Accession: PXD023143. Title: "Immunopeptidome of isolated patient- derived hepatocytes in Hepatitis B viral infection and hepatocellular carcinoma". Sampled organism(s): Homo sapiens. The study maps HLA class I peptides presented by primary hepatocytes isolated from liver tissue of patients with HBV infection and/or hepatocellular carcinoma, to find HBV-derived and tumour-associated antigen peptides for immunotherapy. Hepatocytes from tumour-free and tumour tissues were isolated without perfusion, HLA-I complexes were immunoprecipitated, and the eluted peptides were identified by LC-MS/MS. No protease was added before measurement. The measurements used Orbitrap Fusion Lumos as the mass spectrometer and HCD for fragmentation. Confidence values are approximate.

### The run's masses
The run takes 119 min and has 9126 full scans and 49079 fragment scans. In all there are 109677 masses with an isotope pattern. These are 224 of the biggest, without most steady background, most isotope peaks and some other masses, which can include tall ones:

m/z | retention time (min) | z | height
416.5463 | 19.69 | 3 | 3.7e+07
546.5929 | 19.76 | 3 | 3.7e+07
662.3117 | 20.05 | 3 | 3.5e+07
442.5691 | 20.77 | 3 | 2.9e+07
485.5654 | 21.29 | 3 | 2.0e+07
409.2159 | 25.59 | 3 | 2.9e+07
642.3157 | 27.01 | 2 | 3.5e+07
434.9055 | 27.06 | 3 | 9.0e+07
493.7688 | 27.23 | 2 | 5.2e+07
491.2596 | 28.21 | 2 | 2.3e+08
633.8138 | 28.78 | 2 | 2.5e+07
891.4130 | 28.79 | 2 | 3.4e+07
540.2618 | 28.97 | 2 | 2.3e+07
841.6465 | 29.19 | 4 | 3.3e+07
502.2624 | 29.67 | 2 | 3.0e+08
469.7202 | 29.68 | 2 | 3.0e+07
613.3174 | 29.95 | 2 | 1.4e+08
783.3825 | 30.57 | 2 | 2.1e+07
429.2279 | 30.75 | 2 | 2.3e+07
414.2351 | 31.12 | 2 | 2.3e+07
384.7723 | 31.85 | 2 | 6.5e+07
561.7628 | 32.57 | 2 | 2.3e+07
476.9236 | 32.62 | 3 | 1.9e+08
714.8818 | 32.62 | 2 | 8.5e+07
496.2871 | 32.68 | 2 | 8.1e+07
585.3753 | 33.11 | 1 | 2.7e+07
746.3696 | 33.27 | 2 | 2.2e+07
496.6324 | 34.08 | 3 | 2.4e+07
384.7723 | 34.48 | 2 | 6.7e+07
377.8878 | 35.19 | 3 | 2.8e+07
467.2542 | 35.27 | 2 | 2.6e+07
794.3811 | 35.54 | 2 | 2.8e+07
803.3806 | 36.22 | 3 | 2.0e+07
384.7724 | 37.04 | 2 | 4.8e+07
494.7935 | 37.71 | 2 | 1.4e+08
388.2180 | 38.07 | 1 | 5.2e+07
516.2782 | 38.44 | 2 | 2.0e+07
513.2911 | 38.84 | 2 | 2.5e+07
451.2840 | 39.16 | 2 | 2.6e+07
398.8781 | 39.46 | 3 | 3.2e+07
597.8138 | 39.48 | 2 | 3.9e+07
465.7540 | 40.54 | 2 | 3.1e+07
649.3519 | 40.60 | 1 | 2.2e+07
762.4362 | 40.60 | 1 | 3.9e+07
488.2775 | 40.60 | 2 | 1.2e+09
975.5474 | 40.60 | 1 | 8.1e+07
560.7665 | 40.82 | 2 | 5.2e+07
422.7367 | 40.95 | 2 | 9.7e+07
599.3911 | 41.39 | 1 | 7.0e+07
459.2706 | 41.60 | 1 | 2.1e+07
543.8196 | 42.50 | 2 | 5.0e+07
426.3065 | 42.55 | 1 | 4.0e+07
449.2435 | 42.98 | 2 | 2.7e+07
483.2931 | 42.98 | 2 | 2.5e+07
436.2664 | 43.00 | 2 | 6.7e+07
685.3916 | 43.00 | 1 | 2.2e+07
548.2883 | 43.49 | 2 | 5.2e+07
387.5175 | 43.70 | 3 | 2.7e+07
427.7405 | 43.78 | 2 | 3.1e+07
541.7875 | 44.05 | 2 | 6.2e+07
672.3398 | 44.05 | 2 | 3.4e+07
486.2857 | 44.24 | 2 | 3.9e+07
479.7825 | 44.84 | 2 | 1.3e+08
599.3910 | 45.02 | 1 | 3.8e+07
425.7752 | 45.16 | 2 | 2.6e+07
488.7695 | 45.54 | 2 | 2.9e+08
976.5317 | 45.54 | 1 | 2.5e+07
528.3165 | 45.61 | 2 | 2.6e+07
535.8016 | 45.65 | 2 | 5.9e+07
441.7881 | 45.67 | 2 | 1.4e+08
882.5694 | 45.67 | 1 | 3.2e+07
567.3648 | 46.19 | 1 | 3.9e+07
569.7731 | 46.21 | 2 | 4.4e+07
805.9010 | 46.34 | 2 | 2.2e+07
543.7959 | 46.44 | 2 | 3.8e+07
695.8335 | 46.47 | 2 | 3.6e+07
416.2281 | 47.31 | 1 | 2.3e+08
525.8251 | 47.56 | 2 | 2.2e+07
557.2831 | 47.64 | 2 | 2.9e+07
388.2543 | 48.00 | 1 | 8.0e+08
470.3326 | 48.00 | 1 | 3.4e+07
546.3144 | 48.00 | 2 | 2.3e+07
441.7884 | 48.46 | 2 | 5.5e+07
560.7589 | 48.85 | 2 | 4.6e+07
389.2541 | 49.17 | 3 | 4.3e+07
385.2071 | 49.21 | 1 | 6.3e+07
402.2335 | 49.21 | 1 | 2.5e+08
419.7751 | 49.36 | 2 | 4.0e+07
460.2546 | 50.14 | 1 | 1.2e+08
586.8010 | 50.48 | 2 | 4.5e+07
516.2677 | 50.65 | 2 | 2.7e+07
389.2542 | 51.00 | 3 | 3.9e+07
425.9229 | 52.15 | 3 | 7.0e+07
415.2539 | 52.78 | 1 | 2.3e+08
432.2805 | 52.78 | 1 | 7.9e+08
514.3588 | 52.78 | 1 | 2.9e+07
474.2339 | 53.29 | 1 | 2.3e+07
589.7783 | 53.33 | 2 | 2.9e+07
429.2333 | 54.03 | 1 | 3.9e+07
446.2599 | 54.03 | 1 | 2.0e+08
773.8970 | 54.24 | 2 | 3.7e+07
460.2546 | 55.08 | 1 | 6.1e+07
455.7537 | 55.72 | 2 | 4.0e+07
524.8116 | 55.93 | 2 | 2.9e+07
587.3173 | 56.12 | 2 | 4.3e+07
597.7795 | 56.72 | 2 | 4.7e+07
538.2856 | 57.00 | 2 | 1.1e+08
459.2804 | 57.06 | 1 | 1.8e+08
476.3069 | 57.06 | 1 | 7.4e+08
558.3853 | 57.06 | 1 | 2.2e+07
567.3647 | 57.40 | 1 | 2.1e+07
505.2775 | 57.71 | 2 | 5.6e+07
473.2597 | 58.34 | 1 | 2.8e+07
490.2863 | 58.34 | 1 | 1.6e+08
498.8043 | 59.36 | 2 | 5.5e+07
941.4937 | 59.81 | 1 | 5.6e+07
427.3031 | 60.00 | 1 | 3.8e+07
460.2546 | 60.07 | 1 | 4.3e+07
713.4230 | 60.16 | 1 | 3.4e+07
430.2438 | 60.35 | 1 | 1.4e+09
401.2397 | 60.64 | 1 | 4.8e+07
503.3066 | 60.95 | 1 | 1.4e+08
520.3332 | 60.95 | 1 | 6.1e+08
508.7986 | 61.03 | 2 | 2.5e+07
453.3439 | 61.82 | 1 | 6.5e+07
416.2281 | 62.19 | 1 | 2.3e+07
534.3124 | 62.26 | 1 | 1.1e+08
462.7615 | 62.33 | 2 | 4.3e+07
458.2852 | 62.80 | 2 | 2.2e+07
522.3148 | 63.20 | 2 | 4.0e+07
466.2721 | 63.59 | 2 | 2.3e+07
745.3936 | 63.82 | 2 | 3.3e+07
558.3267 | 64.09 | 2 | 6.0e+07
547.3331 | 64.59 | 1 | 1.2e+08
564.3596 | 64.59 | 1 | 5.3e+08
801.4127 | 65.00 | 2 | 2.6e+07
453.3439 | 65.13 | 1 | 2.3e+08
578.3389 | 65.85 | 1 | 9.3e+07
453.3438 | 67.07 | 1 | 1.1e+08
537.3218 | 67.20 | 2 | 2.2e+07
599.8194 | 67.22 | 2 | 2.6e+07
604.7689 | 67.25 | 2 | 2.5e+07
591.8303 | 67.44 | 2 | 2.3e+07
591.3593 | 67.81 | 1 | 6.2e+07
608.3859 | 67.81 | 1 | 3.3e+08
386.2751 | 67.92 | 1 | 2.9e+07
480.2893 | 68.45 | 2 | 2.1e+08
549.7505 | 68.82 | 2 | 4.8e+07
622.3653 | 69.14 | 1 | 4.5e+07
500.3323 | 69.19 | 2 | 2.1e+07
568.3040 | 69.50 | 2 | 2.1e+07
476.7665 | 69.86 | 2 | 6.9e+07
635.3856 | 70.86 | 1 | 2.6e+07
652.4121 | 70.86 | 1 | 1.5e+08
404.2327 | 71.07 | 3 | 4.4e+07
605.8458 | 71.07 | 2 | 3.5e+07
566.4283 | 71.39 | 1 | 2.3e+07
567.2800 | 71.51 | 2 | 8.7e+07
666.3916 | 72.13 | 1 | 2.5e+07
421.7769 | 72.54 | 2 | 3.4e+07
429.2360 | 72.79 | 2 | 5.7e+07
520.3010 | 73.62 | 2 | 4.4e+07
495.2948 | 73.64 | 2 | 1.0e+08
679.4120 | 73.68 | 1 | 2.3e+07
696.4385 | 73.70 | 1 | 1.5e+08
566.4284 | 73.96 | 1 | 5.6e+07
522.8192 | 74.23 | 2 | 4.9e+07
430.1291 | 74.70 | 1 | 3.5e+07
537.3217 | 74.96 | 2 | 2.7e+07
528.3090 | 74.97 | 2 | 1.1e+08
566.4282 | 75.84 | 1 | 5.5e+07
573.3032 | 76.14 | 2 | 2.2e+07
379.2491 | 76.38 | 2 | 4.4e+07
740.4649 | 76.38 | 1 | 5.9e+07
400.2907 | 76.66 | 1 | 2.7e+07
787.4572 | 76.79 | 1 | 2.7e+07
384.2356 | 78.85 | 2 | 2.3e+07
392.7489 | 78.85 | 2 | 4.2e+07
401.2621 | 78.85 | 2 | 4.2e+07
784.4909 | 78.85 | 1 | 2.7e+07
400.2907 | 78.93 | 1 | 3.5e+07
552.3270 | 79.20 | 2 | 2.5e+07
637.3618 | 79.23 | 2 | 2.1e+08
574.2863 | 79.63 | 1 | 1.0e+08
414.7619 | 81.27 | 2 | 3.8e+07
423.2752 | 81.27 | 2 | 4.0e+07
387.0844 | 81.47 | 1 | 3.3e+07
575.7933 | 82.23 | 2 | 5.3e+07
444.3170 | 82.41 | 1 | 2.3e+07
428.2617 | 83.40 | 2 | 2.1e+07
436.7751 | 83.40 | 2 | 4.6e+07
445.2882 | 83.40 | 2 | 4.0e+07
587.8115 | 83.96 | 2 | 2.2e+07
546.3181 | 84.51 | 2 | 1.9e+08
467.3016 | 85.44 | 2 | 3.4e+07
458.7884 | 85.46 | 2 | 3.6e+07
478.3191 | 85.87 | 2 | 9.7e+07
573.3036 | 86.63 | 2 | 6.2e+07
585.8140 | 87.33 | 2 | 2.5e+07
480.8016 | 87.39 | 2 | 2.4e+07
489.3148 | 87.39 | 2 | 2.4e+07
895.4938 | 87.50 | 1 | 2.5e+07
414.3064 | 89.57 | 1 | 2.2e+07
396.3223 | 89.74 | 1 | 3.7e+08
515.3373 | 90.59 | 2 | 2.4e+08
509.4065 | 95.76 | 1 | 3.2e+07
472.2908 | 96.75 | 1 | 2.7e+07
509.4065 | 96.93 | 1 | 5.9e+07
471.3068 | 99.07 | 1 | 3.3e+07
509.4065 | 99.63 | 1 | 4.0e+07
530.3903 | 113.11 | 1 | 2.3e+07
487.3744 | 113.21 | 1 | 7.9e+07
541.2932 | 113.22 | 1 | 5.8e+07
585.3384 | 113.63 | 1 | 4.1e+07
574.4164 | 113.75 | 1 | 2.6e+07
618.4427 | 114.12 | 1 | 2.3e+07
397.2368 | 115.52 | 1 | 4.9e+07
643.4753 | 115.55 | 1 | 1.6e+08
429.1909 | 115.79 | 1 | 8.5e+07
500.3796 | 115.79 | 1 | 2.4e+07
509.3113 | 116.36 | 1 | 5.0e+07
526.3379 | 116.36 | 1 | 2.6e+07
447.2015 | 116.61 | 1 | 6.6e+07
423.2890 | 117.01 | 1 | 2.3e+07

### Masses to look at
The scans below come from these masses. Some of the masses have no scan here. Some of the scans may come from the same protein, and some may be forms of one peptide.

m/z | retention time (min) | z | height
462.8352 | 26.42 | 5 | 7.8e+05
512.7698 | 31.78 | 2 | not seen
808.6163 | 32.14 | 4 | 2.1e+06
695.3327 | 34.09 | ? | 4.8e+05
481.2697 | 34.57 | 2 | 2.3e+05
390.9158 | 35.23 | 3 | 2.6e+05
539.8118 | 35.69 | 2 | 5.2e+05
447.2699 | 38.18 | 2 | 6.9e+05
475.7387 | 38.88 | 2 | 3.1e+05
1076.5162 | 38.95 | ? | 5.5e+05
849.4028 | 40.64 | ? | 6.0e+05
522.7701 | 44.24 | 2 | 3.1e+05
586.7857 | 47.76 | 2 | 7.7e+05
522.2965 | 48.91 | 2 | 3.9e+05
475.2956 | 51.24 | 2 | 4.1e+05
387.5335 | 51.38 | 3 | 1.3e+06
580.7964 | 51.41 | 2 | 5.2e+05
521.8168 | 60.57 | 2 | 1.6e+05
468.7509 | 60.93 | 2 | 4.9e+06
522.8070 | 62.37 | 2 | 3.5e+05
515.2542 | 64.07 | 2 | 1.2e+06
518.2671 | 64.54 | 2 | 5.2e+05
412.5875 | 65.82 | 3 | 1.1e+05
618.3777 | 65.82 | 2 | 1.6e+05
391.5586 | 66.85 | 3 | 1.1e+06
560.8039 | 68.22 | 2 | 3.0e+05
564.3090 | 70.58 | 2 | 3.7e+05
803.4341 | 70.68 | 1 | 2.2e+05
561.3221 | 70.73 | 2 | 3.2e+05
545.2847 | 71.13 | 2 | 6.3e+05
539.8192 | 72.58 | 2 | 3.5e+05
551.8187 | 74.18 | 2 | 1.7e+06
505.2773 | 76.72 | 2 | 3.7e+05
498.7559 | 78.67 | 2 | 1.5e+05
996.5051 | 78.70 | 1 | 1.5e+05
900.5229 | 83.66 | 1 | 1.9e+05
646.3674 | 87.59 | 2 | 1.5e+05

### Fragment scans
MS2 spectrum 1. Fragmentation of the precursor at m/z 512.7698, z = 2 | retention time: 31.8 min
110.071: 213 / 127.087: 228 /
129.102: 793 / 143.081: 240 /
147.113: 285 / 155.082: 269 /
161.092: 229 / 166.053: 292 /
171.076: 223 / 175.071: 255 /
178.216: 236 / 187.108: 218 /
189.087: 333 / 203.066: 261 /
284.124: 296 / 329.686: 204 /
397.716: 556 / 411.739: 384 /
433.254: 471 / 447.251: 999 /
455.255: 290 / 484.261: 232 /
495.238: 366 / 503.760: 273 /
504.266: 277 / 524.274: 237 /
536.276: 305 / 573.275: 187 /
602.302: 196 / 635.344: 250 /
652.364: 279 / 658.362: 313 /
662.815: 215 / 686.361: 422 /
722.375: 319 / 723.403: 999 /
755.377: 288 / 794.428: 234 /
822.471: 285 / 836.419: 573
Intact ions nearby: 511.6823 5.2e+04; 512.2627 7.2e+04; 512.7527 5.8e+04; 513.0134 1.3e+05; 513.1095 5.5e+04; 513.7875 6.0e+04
Best candidate: DSVAKTFEK - 0.99
From: E3 ubiquitin-protein ligase RNF213 (RNF213, Q63HN8)
Marked peaks: 723.403 -> y6 | 129.102 -> y1-H2O | 411.739 -> y7^2 | 284.124 -> b3-H2O | 455.255 -> y8^2 | 147.113 -> y1 | 822.471 -> y7 | 652.364 -> y5 | 504.266 -> prec-H2O^2 iso1 | 503.760 -> prec-H2O^2 | 203.066 -> b2 | 175.071 -> a2 | 635.344 -> y5-NH3 | 524.274 -> y4

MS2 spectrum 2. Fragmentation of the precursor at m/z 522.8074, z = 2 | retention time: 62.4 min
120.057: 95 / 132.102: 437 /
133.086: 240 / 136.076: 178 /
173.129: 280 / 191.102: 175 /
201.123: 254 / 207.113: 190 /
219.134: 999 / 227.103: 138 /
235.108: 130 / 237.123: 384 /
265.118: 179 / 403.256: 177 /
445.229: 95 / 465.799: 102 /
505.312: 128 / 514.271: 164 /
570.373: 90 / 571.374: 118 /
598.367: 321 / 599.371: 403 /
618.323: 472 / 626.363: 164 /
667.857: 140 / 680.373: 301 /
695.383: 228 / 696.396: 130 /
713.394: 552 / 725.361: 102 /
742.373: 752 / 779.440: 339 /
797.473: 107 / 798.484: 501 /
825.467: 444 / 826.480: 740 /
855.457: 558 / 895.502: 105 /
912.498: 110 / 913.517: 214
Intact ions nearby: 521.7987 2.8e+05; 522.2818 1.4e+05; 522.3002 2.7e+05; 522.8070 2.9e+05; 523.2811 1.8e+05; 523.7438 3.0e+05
Best candidate: QRLVESISL - 0.99
From: E3 ubiquitin-protein ligase RNF213 (RNF213, Q63HN8)
Marked peaks: 219.134 -> y2 | 826.480 -> b7 | 713.394 -> b6 | 798.484 -> a7 | 132.102 -> y1 | 598.367 -> a5 | 201.123 -> y2-H2O | 695.383 -> b6-H2O | 913.517 -> b8 | 626.363 -> b5 | 895.502 -> b8-H2O

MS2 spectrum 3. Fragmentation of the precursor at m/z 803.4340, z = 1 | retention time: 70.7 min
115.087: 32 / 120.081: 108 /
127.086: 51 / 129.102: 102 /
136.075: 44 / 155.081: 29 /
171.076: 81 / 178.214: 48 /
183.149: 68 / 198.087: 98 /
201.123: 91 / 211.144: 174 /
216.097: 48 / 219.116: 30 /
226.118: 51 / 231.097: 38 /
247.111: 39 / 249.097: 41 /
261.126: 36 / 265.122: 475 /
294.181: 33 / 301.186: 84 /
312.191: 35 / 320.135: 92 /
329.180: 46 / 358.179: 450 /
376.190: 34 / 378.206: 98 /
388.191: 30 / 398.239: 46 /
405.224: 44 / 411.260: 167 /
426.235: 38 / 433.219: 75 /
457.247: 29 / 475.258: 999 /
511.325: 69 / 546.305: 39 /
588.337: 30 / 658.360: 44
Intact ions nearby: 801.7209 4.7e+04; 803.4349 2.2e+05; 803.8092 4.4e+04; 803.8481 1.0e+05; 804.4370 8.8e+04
Best candidate: ASGLPLM(+15.99)V - 0.65; alternatively TNLPLM(+15.99)V - 0.25; alternatively VTQPLVM(+15.99) - 0.10
The fragments do not clearly separate these candidates.
From: Thioredoxin domain-containing protein 12 (TXNDC12, O95881), if the peptide is right
Marked peaks for the leading candidate: 475.258 -> y4 | 265.122 -> y2 | 358.179 -> internal PLM(+15.99) | 211.144 -> internal LP | 411.260 -> y4-CH4SO | 378.206 -> y3 | 201.123 -> y2-CH4SO | 301.186 -> a4 | 183.149 -> internal LP-CO | 216.097 -> b3 | 398.239 -> a5 | 329.180 -> b4 | 247.111 -> y2-H2O | 426.235 -> b5 | 261.126 -> internal LM(+15.99) | 588.337 -> y5 | 457.247 -> y4-H2O

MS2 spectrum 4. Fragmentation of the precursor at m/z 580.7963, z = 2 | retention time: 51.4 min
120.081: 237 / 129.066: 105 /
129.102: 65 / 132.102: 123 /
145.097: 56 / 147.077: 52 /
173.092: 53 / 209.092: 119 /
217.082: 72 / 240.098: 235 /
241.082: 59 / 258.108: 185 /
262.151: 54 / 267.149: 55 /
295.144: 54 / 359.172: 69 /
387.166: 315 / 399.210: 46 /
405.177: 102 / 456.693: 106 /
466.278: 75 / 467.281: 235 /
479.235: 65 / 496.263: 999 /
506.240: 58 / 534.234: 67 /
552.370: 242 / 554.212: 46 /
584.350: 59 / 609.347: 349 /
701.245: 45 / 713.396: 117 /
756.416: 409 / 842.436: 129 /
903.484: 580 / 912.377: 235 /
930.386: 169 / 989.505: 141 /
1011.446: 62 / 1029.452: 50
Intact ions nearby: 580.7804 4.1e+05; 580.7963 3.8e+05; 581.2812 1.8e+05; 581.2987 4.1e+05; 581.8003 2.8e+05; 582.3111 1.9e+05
Best candidate: EQFFLPHSR - 0.99
From: Peroxisomal sarcosine oxidase (PIPOX, Q9P0Z9)
Marked peaks: 496.263 -> y4 | 903.484 -> y7 | 756.416 -> y6 | 609.347 -> y5 | 387.166 -> b3-H2O | 120.081 -> immonium F | 240.098 -> b2-H2O | 258.108 -> b2 | 405.177 -> b3 | 534.234 -> b4-H2O | 479.235 -> y4-NH3 | 241.082 -> b2-NH3 | 267.149 -> internal FF-CO | 262.151 -> y2 | 295.144 -> internal FF | 399.210 -> y3

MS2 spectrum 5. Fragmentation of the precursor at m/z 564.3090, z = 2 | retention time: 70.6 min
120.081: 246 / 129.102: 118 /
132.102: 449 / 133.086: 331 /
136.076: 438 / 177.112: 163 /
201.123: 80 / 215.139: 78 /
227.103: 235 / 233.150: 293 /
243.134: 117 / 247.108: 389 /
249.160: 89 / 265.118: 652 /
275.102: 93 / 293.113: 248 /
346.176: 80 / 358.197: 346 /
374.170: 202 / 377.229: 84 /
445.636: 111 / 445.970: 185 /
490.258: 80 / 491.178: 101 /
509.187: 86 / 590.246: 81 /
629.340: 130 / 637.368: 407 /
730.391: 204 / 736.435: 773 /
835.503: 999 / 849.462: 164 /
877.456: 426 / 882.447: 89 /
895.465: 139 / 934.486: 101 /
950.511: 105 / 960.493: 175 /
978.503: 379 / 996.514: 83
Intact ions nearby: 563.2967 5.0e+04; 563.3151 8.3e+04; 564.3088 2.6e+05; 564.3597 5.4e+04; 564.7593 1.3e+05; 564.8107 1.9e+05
Best candidate: EYVVRTFTL - 0.99
From: Receptor-type tyrosine-protein phosphatase kappa (PTPRK, Q15262)
Marked peaks: 835.503 -> y7 | 736.435 -> y6 | 265.118 -> a2 | 132.102 -> y1 | 136.076 -> immonium Y | 877.456 -> b7-H2O | 637.368 -> y5 | 978.503 -> b8-H2O | 233.150 -> y2 | 293.113 -> b2 | 120.081 -> immonium F | 730.391 -> b6-H2O | 374.170 -> b3-H2O | 895.465 -> b7 | 629.340 -> b5-H2O | 275.102 -> b2-H2O | 996.514 -> b8 | 215.139 -> y2-H2O

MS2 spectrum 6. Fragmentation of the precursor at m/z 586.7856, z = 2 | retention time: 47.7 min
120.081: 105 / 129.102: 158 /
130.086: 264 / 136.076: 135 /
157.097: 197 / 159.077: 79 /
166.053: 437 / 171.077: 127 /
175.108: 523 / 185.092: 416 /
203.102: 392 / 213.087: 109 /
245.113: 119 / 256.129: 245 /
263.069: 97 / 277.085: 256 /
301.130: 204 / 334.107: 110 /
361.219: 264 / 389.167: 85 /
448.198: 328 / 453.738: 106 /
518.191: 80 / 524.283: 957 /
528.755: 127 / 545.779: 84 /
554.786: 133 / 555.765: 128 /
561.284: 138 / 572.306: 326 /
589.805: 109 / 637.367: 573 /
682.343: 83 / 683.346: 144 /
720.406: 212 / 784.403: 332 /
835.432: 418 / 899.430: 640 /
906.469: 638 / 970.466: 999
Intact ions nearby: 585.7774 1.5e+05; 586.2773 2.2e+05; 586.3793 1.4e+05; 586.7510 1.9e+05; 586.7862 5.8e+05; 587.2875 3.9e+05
Best candidate: TTADM(+15.99)IYSRV - 0.99
From: E3 ubiquitin-protein ligase RNF213 (RNF213, Q63HN8)
Marked peaks: 970.466 -> y8 | 524.283 -> y4 | 899.430 -> y7 | 906.469 -> y8-CH4SO | 637.367 -> y5 | 175.108 -> a2 | 835.432 -> y7-CH4SO | 185.092 -> b2-H2O | 203.102 -> b2 | 784.403 -> y6 | 361.219 -> y3 | 256.129 -> b3-H2O | 720.406 -> y6-CH4SO | 136.076 -> immonium Y | 554.786 -> prec-CH4SO^2 | 334.107 -> internal ADM(+15.99) | 263.069 -> internal DM(+15.99) | 389.167 -> b4 | 518.191 -> b5-H2O

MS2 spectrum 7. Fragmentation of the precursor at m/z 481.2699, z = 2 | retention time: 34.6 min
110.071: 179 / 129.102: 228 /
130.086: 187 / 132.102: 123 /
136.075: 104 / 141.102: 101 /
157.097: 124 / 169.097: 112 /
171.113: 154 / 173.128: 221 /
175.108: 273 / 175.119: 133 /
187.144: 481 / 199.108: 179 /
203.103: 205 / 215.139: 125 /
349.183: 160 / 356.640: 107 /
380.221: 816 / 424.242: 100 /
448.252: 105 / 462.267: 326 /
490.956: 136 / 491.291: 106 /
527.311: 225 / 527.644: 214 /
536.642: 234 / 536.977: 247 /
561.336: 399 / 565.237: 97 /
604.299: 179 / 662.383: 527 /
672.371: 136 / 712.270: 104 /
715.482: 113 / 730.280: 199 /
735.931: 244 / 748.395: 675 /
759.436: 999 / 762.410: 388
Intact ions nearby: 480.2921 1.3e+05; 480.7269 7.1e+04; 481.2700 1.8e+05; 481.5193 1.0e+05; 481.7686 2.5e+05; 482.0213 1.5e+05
Best candidate: TTPTVISSR - 0.99
From: Mucin-5B (MUC5B, Q9HC84)
Marked peaks: 759.436 -> y7 | 380.221 -> y7^2 | 662.383 -> y6 | 561.336 -> y5 | 462.267 -> y4 | 175.108 -> a2 | 203.103 -> b2 | 349.183 -> y3 | 175.119 -> y1

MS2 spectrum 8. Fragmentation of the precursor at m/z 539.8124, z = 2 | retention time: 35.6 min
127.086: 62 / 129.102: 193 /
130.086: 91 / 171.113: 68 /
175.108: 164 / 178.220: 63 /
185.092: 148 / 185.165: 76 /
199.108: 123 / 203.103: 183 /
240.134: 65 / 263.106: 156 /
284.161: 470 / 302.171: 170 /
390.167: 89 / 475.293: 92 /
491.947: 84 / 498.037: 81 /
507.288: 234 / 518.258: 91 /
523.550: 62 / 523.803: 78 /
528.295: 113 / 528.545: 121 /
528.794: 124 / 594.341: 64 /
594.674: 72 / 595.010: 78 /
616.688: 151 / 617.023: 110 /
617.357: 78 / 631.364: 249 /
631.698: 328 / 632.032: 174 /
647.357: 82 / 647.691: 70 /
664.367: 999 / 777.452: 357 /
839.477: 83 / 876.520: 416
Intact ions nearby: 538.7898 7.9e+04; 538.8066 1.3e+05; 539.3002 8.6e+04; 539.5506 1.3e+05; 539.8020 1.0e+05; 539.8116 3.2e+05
Best candidate: TTVIPYEKK - 0.99
From: Fasciculation and elongation protein zeta-2 (FEZ2, Q9UHY8)
Marked peaks: 664.367 -> y5 | 284.161 -> y4^2 | 876.520 -> y7 | 777.452 -> y6 | 129.102 -> y1-H2O | 203.103 -> b2 | 302.171 -> b3 | 175.108 -> a2 | 185.092 -> b2-H2O | 130.086 -> y1-NH3 | 518.258 -> internal PYEK | 390.167 -> internal PYE

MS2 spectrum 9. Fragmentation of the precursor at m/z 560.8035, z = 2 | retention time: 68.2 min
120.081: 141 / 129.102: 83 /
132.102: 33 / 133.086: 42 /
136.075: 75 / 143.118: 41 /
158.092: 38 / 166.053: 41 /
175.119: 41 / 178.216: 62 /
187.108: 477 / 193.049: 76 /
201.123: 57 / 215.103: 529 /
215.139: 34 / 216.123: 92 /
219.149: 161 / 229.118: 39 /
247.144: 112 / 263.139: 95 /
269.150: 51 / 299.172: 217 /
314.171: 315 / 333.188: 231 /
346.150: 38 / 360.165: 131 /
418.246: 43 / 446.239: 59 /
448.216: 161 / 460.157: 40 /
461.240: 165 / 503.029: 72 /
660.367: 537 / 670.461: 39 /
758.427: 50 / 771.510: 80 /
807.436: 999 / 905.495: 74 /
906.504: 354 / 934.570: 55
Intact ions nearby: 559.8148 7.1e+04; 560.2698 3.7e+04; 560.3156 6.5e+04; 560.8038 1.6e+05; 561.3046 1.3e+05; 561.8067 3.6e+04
Best candidate: DVVFVIDTGR - 0.99
From: ATP-dependent RNA helicase DHX29 (DHX29, Q7Z478)
Marked peaks: 807.436 -> y7 | 660.367 -> y6 | 215.103 -> b2 | 187.108 -> a2 | 906.504 -> y8 | 314.171 -> b3 | 333.188 -> y3 | 461.240 -> b4 | 448.216 -> y4 | 219.149 -> internal VF-CO | 120.081 -> immonium F | 247.144 -> internal VF | 201.123 -> internal ID-CO | 175.119 -> y1 | 229.118 -> internal ID | 158.092 -> y1-NH3

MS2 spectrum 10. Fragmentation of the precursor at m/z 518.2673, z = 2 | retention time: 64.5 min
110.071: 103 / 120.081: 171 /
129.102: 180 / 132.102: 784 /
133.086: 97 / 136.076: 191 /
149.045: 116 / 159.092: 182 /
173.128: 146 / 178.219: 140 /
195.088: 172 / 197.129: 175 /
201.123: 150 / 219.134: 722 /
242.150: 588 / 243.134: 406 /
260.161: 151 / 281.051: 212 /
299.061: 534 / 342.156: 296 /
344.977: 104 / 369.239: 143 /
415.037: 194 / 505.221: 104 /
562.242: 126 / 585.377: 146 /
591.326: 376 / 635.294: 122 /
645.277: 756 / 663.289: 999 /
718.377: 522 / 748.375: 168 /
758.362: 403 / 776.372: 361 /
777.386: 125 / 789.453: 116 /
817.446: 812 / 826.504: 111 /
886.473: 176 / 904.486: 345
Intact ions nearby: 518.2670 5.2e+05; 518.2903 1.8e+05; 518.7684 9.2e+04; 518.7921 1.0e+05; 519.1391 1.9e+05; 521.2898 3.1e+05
Best candidate: GHFYGTIQI - 0.99
From: Cell cycle progression protein 1 (CCPG1, Q9ULG6)
Marked peaks: 663.289 -> b6 | 132.102 -> y1 | 645.277 -> b6-H2O | 242.150 -> y2-H2O | 243.134 -> y2-NH3 | 758.362 -> b7-H2O | 776.372 -> b7 | 342.156 -> b3 | 136.076 -> immonium Y | 195.088 -> b2 | 120.081 -> immonium F | 748.375 -> a7 | 260.161 -> y2 | 562.242 -> b5 | 635.294 -> a6 | 505.221 -> b4 | 110.071 -> immonium H

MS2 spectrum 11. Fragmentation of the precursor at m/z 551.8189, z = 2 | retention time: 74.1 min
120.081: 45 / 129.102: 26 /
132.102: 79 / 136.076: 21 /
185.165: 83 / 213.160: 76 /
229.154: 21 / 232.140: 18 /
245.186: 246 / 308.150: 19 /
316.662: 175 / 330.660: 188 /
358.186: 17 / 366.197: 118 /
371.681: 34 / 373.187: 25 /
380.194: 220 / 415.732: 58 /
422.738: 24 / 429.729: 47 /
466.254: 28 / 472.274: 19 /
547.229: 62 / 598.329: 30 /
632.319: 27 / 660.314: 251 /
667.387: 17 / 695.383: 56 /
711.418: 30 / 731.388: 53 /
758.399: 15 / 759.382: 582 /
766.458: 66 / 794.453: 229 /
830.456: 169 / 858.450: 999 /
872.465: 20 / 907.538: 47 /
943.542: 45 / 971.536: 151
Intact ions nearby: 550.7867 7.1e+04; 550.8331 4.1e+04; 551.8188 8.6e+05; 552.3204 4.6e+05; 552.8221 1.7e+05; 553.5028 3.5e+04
Best candidate: DRM(+15.99)QIVVIL - 0.99
From: Osteopetrosis-associated transmembrane protein 1 (OSTM1, Q86WC4)
Marked peaks: 858.450 -> b7 | 759.382 -> b6 | 660.314 -> b5 | 245.186 -> y2 | 794.453 -> b7-CH4SO | 380.194 -> b6^2 | 330.660 -> b5^2 | 830.456 -> a7 | 971.536 -> b8 | 185.165 -> internal IV-CO | 132.102 -> y1 | 213.160 -> internal IV | 547.229 -> b4 | 695.383 -> b6-CH4SO | 731.388 -> a6 | 907.538 -> b8-CH4SO | 429.729 -> b7^2 | 943.542 -> a8 | 371.681 -> b6-NH3^2 | 632.319 -> a5

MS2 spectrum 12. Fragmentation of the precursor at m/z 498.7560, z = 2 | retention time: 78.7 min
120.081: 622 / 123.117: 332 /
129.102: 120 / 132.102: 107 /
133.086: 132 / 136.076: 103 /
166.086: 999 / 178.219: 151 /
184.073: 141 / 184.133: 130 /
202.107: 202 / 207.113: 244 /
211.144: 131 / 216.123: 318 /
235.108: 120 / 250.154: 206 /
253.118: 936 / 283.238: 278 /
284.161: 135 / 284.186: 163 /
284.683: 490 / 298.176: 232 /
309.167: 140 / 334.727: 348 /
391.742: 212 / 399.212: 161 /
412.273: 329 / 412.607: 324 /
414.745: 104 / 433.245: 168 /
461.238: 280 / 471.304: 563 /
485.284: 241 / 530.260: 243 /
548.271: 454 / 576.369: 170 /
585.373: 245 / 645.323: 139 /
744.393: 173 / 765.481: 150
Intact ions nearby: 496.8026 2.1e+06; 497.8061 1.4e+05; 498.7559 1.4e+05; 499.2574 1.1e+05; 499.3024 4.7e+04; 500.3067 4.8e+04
Best candidate: SPLYSPVSF - 0.99
From: WD repeat-containing protein 11 (WDR11, Q9BZH6)
Marked peaks: 166.086 -> y1 | 253.118 -> y2 | 120.081 -> immonium F | 548.271 -> b5 | 461.238 -> b4 | 530.260 -> b5-H2O | 298.176 -> b3 | 744.393 -> b7 | 433.245 -> a4 | 645.323 -> b6 | 284.161 -> internal SPV | 211.144 -> internal PL | 235.108 -> y2-H2O | 136.076 -> immonium Y

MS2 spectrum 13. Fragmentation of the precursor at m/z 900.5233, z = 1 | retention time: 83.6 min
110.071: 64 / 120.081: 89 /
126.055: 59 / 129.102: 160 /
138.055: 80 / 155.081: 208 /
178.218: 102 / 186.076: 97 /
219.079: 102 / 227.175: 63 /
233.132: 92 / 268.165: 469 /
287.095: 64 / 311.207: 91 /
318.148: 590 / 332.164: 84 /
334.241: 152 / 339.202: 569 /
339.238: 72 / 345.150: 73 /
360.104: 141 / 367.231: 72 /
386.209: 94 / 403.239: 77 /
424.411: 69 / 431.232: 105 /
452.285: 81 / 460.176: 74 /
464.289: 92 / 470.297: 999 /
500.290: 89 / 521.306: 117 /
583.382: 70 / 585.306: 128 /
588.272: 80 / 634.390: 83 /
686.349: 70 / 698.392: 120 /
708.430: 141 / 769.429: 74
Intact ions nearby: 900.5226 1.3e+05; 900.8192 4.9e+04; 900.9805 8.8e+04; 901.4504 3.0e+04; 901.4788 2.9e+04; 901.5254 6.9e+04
Best candidate: LM(+15.99)GLLPGLA - 0.70; alternatively LTCLVPAAL - 0.10; alternatively another sequence or form - 0.20
The fragments do not clearly separate these candidates.
Marked peaks for the leading candidate: 470.297 -> y5 | 318.148 -> b3 | 339.202 -> y4-H2O | 268.165 -> internal LPG | 698.392 -> b7 | 431.232 -> b4 | 233.132 -> a2 | 634.390 -> b7-CH4SO | 403.239 -> a4 | 367.231 -> b4-CH4SO | 583.382 -> y6

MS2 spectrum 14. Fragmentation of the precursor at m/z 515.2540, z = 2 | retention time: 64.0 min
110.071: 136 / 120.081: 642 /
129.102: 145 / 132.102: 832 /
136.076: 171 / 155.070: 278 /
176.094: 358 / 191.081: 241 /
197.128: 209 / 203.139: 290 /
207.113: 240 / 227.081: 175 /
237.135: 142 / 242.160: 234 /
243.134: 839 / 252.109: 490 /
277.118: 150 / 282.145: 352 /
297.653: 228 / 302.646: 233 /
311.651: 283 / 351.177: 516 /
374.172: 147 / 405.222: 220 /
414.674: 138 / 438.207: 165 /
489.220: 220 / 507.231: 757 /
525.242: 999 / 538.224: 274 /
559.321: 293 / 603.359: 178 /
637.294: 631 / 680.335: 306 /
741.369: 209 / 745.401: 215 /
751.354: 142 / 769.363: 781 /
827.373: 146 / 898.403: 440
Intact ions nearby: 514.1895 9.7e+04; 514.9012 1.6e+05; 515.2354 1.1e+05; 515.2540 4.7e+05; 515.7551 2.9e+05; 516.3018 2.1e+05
Best candidate: NHVSSPFEL - 0.99
From: Leucine zipper protein 1 (LUZP1, Q86V48)
Marked peaks: 525.242 -> b5 | 243.134 -> y2-H2O | 132.102 -> y1 | 769.363 -> b7 | 507.231 -> b5-H2O | 120.081 -> immonium F | 351.177 -> b3 | 252.109 -> b2 | 898.403 -> b8 | 311.651 -> b6^2 | 302.646 -> b6-H2O^2 | 741.369 -> a7 | 438.207 -> b4 | 277.118 -> internal FE | 374.172 -> internal PFE | 237.135 -> internal HV | 751.354 -> b7-H2O | 110.071 -> immonium H

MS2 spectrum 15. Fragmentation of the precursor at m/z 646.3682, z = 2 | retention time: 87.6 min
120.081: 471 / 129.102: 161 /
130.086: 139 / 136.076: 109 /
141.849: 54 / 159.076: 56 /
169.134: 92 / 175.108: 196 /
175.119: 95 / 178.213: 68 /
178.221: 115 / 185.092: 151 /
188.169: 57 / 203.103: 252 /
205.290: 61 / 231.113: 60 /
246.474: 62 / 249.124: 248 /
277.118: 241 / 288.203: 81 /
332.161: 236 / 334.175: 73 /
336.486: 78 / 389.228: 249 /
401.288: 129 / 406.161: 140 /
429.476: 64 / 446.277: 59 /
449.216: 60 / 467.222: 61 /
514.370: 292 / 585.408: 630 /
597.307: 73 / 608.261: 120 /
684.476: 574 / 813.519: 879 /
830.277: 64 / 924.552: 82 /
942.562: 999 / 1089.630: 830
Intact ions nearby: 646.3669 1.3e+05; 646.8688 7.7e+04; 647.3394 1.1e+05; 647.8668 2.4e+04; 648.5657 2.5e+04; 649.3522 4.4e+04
Best candidate: TTFEEVALLLR - 0.99
From: E3 ubiquitin-protein ligase RNF213 (RNF213, Q63HN8)
Marked peaks: 942.562 -> y8 | 813.519 -> y7 | 1089.630 -> y9 | 585.408 -> y5 | 684.476 -> y6 | 120.081 -> immonium F | 514.370 -> y4 | 203.103 -> b2 | 249.124 -> internal TF | 277.118 -> internal FE | 332.161 -> b3-H2O | 175.108 -> a2 | 185.092 -> b2-H2O | 406.161 -> internal FEE | 401.288 -> y3 | 608.261 -> b5 | 175.119 -> y1 | 924.552 -> y8-H2O | 288.203 -> y2 | 231.113 -> internal TF-H2O

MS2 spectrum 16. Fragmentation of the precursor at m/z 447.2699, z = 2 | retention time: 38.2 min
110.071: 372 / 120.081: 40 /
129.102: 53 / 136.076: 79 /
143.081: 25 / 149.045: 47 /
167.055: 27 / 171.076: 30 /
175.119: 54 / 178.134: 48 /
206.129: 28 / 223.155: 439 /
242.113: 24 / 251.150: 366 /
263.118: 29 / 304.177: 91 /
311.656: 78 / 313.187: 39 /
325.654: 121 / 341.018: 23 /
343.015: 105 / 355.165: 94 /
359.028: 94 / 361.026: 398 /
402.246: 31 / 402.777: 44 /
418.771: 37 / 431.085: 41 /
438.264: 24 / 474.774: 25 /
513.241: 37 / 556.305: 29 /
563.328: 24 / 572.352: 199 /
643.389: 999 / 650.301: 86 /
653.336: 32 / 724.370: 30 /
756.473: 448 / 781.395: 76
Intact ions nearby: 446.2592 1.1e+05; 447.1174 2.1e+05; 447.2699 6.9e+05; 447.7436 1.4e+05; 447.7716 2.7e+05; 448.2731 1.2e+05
Best candidate: HLAGLAVGR - 0.99
From: EMILIN-1 (EMILIN1, Q9Y6C2)
Marked peaks: 643.389 -> y7 | 756.473 -> y8 | 223.155 -> a2 | 110.071 -> immonium H | 251.150 -> b2 | 572.352 -> y6 | 304.177 -> b3-H2O | 175.119 -> y1 | 313.187 -> internal AGLA | 402.246 -> y4 | 438.264 -> prec-H2O^2 | 563.328 -> b6

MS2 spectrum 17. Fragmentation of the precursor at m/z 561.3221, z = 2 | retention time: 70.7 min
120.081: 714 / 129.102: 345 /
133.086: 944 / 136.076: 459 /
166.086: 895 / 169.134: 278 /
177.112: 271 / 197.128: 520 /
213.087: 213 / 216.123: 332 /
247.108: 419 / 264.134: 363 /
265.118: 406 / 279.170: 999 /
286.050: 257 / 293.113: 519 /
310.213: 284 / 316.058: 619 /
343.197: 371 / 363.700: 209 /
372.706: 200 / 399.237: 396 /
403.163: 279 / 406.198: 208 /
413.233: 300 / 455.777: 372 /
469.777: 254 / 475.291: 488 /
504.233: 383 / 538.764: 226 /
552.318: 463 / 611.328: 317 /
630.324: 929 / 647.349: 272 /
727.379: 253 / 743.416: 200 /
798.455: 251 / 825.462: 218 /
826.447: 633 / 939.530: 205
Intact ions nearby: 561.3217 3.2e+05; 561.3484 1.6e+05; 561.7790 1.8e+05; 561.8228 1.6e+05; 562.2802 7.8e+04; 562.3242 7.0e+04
Best candidate: QYQKVPVLF - 0.99
From: E3 ubiquitin-protein ligase RNF213 (RNF213, Q63HN8)
Marked peaks: 279.170 -> y2 | 630.324 -> b5-NH3 | 166.086 -> y1 | 120.081 -> immonium F | 826.447 -> b7-NH3 | 197.128 -> internal VP | 475.291 -> y4 | 552.318 -> prec-H2O^2 | 136.076 -> immonium Y | 264.134 -> a2 | 413.233 -> b7-H2O^2 | 310.213 -> internal PVL | 403.163 -> b3-NH3 | 169.134 -> internal VP-CO | 647.349 -> b5 | 469.777 -> b8-H2O^2 | 727.379 -> b6-NH3 | 825.462 -> b7-H2O | 363.700 -> b6-H2O^2 | 939.530 -> b8-NH3 | 372.706 -> b6^2

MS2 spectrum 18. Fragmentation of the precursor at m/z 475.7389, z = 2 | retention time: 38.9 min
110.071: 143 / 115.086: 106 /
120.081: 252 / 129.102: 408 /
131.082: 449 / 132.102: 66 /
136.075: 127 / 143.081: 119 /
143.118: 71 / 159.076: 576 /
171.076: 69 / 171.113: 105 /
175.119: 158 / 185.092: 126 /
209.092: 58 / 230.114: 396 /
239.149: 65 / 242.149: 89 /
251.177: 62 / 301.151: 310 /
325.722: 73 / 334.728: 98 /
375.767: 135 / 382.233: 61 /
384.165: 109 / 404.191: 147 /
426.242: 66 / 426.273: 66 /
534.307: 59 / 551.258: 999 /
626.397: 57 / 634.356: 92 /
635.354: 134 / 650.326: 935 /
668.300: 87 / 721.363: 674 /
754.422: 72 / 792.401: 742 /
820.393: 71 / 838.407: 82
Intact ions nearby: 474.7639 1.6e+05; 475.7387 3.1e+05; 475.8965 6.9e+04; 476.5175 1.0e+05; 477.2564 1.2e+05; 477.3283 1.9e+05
Best candidate: SAAAVFNDR - 0.99
From: E3 ubiquitin-protein ligase RNF213 (RNF213, Q63HN8)
Marked peaks: 551.258 -> y4 | 650.326 -> y5 | 792.401 -> y7 | 721.363 -> y6 | 159.076 -> b2 | 131.082 -> a2 | 230.114 -> b3 | 301.151 -> b4 | 120.081 -> immonium F | 175.119 -> y1 | 404.191 -> y3 | 143.081 -> internal AA | 115.086 -> internal AA-CO | 171.113 -> internal AV | 242.149 -> internal AAV | 143.118 -> internal AV-CO

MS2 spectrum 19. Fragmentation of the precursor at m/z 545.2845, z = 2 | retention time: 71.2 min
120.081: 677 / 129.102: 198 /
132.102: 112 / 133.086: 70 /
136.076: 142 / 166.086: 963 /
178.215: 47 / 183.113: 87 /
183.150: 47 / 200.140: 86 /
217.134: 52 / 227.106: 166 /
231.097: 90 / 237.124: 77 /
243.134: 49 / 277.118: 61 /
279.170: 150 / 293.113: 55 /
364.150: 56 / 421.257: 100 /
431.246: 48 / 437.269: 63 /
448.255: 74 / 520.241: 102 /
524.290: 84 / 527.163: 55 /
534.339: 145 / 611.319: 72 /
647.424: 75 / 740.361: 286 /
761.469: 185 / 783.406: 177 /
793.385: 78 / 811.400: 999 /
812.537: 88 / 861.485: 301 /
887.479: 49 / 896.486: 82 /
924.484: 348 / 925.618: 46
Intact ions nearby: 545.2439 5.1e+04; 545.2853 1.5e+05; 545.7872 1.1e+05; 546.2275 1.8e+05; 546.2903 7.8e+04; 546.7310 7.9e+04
Best candidate: KYGVYEAIF - 0.99
From: Peroxisome proliferator-activated receptor alpha (PPARA, Q07869)
Marked peaks: 811.400 -> b7 | 166.086 -> y1 | 120.081 -> immonium F | 924.484 -> b8 | 740.361 -> b6 | 783.406 -> a7 | 279.170 -> y2 | 136.076 -> immonium Y | 896.486 -> a8 | 793.385 -> b7-H2O | 448.255 -> b4 | 611.319 -> b5 | 364.150 -> internal YEA | 293.113 -> internal YE

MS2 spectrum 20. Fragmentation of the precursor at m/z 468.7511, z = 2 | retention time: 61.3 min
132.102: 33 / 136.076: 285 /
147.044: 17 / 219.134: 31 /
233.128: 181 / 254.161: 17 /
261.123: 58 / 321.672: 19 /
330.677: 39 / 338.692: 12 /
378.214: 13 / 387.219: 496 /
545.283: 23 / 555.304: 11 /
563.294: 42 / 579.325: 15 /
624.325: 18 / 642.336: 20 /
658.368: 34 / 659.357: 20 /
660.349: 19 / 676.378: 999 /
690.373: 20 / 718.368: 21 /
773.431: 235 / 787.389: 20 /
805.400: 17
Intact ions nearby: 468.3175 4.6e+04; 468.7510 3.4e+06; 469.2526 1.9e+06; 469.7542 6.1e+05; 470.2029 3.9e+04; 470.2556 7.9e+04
Best candidate: YPPRGFSL - 0.99
From: EMILIN-1 (EMILIN1, Q9Y6C2)
Marked peaks: 676.378 -> y6 | 387.219 -> y7^2 | 136.076 -> immonium Y | 773.431 -> y7 | 233.128 -> a2 | 261.123 -> b2 | 658.368 -> y6-H2O | 132.102 -> y1 | 219.134 -> y2 | 545.283 -> internal PRGFS | 718.368 -> b6 | 642.336 -> internal PPRGFS | 690.373 -> a6 | 787.389 -> b7-H2O | 659.357 -> y6-NH3 | 254.161 -> internal PR | 805.400 -> b7 | 579.325 -> y5 | 378.214 -> y7-H2O^2 | 338.692 -> y6^2 | 555.304 -> internal PPRGF

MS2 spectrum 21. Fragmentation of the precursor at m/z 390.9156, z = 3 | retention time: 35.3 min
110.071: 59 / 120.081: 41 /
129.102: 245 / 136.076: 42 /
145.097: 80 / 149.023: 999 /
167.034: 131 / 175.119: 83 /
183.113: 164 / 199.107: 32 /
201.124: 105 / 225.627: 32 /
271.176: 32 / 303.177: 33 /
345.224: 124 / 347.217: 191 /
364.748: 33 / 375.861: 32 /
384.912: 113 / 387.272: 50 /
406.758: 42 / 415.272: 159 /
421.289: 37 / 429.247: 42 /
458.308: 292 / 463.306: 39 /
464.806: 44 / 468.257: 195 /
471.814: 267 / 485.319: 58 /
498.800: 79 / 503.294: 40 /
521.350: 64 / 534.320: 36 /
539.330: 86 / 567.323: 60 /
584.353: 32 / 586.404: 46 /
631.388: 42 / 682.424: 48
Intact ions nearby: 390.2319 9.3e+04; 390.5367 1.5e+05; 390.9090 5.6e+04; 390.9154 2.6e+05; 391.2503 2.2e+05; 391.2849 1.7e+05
Best candidate: EVTRVKAVRI - 0.99
From: Thioredoxin-interacting protein (TXNIP, Q9H3M7)
Marked peaks: 458.308 -> y4 | 471.814 -> y8^2 | 468.257 -> b4-H2O | 384.912 -> prec-H2O^3 | 201.124 -> a2 | 521.350 -> y9^2 | 567.323 -> b5-H2O | 485.319 -> internal TRVK | 387.272 -> y3 | 586.404 -> y5 | 421.289 -> y7^2 | 271.176 -> y2-NH3

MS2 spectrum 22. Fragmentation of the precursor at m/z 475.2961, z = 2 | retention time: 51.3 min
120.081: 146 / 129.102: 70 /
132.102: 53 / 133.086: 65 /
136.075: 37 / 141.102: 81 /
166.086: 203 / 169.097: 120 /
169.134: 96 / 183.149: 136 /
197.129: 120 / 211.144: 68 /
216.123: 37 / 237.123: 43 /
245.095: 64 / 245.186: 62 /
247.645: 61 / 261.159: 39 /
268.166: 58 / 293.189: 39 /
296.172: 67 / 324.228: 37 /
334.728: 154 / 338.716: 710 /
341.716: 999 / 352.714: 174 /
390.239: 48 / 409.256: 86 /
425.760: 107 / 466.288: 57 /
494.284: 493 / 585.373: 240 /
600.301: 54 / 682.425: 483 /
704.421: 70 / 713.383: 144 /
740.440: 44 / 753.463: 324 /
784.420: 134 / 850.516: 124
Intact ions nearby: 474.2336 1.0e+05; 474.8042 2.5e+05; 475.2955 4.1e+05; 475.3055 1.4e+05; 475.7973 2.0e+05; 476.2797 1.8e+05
Best candidate: VPAPPTVLR - 0.99
From: WD repeat-containing protein 13 (WDR13, Q9H1Z4)
Marked peaks: 341.716 -> y6^2 | 682.425 -> y6 | 753.463 -> y7 | 585.373 -> y5 | 850.516 -> y8 | 197.129 -> b2 | 169.097 -> internal PA | 425.760 -> y8^2 | 169.134 -> a2 | 141.102 -> internal PA-CO | 268.166 -> b3 | 466.288 -> prec-H2O^2 | 293.189 -> y5^2

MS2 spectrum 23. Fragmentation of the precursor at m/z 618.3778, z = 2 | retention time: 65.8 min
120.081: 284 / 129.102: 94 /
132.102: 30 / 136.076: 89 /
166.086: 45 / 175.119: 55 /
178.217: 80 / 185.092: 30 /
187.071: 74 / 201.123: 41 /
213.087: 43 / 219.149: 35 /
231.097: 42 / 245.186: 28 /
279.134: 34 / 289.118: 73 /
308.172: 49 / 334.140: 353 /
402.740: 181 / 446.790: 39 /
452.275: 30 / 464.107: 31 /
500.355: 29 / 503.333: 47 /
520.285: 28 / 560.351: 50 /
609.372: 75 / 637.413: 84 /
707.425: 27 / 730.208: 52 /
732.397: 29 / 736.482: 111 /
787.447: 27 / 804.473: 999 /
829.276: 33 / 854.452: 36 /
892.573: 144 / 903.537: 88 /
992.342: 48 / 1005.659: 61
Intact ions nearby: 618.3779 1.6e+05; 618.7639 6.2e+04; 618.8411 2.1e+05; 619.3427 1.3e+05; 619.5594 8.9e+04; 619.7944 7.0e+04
Best candidate: ETIGVVHLVLR - 0.99
From: E3 ubiquitin-protein ligase RNF213 (RNF213, Q63HN8)
Marked peaks: 892.573 -> y8 | 736.482 -> y6 | 637.413 -> y5 | 609.372 -> prec-H2O^2 | 1005.659 -> y9 | 175.119 -> y1 | 503.333 -> y9^2 | 213.087 -> b2-H2O | 231.097 -> b2 | 446.790 -> y8^2 | 500.355 -> y4

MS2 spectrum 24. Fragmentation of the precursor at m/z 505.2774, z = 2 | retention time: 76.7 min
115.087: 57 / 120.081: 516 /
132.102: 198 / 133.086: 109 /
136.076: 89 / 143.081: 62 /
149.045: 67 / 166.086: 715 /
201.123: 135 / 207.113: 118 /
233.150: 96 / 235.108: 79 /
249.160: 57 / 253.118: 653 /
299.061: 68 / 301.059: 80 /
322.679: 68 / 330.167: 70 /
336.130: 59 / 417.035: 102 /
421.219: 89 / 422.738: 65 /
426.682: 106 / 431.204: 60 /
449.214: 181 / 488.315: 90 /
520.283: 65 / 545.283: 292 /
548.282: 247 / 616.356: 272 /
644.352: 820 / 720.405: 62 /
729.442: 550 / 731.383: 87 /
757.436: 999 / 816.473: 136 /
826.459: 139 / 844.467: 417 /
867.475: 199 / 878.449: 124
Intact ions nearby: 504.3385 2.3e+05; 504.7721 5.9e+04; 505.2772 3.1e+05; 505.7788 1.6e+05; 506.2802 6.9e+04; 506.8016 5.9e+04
Best candidate: RPGSFVLSF - 0.90
From: Ras GTPase-activating protein 1 (RASA1, P20936)
Marked peaks: 757.436 -> b7 | 644.352 -> b6 | 166.086 -> y1 | 253.118 -> y2 | 729.442 -> a7 | 120.081 -> immonium F | 844.467 -> b8 | 545.283 -> b5 | 616.356 -> a6 | 826.459 -> b8-H2O | 816.473 -> a8 | 201.123 -> internal LS | 235.108 -> y2-H2O | 322.679 -> b6^2 | 422.738 -> b8^2

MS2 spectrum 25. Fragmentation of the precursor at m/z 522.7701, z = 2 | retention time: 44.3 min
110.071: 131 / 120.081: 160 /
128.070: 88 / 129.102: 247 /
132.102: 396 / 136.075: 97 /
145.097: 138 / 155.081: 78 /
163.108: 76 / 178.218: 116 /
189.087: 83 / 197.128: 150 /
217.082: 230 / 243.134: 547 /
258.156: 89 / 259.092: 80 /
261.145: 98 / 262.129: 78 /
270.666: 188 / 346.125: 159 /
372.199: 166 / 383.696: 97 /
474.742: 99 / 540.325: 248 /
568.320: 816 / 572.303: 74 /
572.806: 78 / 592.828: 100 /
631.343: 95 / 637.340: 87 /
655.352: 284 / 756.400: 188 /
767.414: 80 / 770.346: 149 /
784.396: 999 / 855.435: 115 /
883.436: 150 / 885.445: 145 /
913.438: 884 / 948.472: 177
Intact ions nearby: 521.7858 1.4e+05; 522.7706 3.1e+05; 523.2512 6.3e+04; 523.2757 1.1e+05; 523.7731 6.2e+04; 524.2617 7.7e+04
Best candidate: TRNPVSEEL - 0.99
From: E3 ubiquitin-protein ligase RFWD3 (RFWD3, Q6PCD5)
Marked peaks: 784.396 -> b7 | 913.438 -> b8 | 568.320 -> b5 | 243.134 -> y2-H2O | 132.102 -> y1 | 655.352 -> b6 | 540.325 -> a5 | 217.082 -> internal SE | 756.400 -> a7 | 372.199 -> b3 | 346.125 -> internal SEE | 197.128 -> internal PV | 885.445 -> a8 | 261.145 -> y2 | 383.696 -> b7-H2O^2 | 258.156 -> b2 | 637.340 -> b6-H2O | 189.087 -> internal SE-CO | 259.092 -> internal EE

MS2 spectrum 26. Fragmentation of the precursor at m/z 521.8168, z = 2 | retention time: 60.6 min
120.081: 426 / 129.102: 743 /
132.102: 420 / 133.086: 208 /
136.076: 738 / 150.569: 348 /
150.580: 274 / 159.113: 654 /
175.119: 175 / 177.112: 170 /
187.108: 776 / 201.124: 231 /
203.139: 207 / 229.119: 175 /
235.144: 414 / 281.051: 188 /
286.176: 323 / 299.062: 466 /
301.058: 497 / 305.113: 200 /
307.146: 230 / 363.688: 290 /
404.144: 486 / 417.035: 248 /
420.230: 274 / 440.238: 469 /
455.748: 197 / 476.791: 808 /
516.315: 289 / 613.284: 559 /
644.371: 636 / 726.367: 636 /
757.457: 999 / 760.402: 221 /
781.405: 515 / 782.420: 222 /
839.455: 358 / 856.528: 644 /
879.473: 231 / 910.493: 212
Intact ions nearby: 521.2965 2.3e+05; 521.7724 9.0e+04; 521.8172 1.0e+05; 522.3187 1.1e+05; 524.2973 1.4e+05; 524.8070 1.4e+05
Best candidate: SVVLQVIER - 0.99
From: E3 ubiquitin-protein ligase RNF213 (RNF213, Q63HN8)
Marked peaks: 757.457 -> y6 | 187.108 -> b2 | 159.113 -> a2 | 856.528 -> y7 | 644.371 -> y5 | 286.176 -> b3 | 516.315 -> y4 | 175.119 -> y1

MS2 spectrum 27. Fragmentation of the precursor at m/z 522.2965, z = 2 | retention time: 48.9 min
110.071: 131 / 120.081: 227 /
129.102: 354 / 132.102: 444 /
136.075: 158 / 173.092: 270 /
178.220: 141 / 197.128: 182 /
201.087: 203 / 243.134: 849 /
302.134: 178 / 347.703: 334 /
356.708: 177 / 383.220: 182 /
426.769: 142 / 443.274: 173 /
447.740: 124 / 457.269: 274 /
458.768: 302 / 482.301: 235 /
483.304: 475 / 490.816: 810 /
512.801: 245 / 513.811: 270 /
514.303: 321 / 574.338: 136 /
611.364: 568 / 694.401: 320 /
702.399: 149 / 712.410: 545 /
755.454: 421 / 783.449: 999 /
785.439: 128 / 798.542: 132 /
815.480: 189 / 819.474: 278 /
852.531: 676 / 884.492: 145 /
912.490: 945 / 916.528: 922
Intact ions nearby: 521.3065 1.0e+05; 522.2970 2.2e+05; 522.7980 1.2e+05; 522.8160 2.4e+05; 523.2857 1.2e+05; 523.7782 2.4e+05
Best candidate: NRLVQTAEL - 0.99
From: Glia maturation factor gamma (GMFG, O60234)
Marked peaks: 783.449 -> b7 | 912.490 -> b8 | 243.134 -> y2-H2O | 611.364 -> b5 | 712.410 -> b6 | 483.304 -> b4 | 132.102 -> y1 | 755.454 -> a7 | 347.703 -> b6-H2O^2 | 694.401 -> b6-H2O | 173.092 -> internal TA | 201.087 -> internal AE | 383.220 -> b7-H2O^2 | 302.134 -> internal TAE | 356.708 -> b6^2 | 884.492 -> a8 | 447.740 -> b8-H2O^2

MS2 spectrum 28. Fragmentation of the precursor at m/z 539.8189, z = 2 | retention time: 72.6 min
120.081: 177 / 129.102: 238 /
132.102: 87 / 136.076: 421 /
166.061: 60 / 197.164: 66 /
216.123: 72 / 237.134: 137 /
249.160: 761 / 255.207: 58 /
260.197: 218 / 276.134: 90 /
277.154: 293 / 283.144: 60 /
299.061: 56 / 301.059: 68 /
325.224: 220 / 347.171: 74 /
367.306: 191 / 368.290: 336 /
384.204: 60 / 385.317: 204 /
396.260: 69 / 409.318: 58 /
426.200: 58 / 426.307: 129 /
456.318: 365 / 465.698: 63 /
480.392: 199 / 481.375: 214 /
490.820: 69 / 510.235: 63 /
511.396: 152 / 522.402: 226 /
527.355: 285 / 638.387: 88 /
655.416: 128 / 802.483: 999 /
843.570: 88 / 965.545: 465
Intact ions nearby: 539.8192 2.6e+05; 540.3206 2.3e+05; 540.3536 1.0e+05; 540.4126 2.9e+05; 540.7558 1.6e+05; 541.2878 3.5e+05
Best candidate: IYFQAPVKI - 0.99
From: ATP-dependent RNA helicase DHX29 (DHX29, Q7Z478)
Marked peaks: 802.483 -> y7 | 249.160 -> a2 | 965.545 -> y8 | 136.076 -> immonium Y | 456.318 -> y4 | 277.154 -> b2 | 527.355 -> y5 | 325.224 -> internal PVK | 260.197 -> y2 | 120.081 -> immonium F | 655.416 -> y6 | 276.134 -> internal FQ | 638.387 -> y6-NH3 | 132.102 -> y1 | 347.171 -> internal FQA | 396.260 -> internal APVK | 510.235 -> internal YFQA

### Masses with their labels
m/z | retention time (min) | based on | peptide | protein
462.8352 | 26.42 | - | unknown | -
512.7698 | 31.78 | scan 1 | DSVAKTFEK | RNF213
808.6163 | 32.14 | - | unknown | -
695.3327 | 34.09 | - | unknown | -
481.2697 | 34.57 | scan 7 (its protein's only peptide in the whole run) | TTPTVISSR | MUC5B (rests on one peptide)
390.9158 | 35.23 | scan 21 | EVTRVKAVRI | TXNIP
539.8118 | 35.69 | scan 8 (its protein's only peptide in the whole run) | TTVIPYEKK | FEZ2 (rests on one peptide)
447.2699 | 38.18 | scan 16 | HLAGLAVGR | EMILIN1
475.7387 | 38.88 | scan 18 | SAAAVFNDR | RNF213
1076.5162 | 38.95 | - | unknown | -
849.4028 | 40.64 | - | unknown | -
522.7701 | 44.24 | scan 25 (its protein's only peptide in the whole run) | TRNPVSEEL | RFWD3 (rests on one peptide)
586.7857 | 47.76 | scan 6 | TTADM(+15.99)IYSRV | RNF213
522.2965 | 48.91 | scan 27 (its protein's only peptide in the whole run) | NRLVQTAEL | GMFG (rests on one peptide)
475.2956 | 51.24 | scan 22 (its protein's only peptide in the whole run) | VPAPPTVLR | WDR13 (rests on one peptide)
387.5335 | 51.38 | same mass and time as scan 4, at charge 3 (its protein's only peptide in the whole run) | EQFFLPHSR | PIPOX (rests on one peptide)
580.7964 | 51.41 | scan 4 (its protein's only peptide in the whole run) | EQFFLPHSR | PIPOX (rests on one peptide)
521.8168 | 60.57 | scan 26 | SVVLQVIER | RNF213
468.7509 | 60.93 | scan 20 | YPPRGFSL | EMILIN1
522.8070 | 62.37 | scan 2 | QRLVESISL | RNF213
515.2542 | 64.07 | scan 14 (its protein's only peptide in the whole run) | NHVSSPFEL | LUZP1 (rests on one peptide)
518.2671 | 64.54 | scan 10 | GHFYGTIQI | CCPG1
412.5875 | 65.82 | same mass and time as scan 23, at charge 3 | ETIGVVHLVLR | RNF213
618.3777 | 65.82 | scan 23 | ETIGVVHLVLR | RNF213
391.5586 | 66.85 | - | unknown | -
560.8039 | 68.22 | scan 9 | DVVFVIDTGR | DHX29
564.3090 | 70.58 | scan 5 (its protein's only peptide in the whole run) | EYVVRTFTL | PTPRK (rests on one peptide)
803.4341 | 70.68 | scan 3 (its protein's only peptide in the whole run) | ASGLPLM(+15.99)V (uncertain) | TXNDC12, if the peptide is right (rests on one peptide)
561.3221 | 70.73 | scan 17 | QYQKVPVLF | RNF213
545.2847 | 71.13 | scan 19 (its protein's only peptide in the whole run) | KYGVYEAIF | PPARA (rests on one peptide)
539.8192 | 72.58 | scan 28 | IYFQAPVKI | DHX29
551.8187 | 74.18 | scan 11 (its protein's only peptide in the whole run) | DRM(+15.99)QIVVIL | OSTM1 (rests on one peptide)
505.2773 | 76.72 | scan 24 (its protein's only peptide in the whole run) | RPGSFVLSF | RASA1 (rests on one peptide)
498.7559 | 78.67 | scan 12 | SPLYSPVSF | WDR11
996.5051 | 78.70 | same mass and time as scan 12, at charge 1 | SPLYSPVSF | WDR11
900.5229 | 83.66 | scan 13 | LM(+15.99)GLLPGLA (uncertain) | -
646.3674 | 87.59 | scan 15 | TTFEEVALLLR | RNF213

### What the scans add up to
- Scans 1, 2, 6, 15, 17, 18, 23 and 26: 8 peptides of E3 ubiquitin-protein ligase RNF213 (RNF213, Q63HN8). These scans cover residues 989-997, 1869-1879, 1975-1983, 2046-2054, 2455-2464, 2599-2607, 3228-3236 and 4637-4647 of its 5207 residues.
- Scans 9 and 28: 2 peptides of ATP-dependent RNA helicase DHX29 (DHX29, Q7Z478). These scans cover residues 941-950 and 1317-1325 of its 1369 residues.
- Scans 16 and 20: 2 peptides of EMILIN-1 (EMILIN1, Q9Y6C2). These scans cover residues 24-31 and 339-347 of its 1016 residues.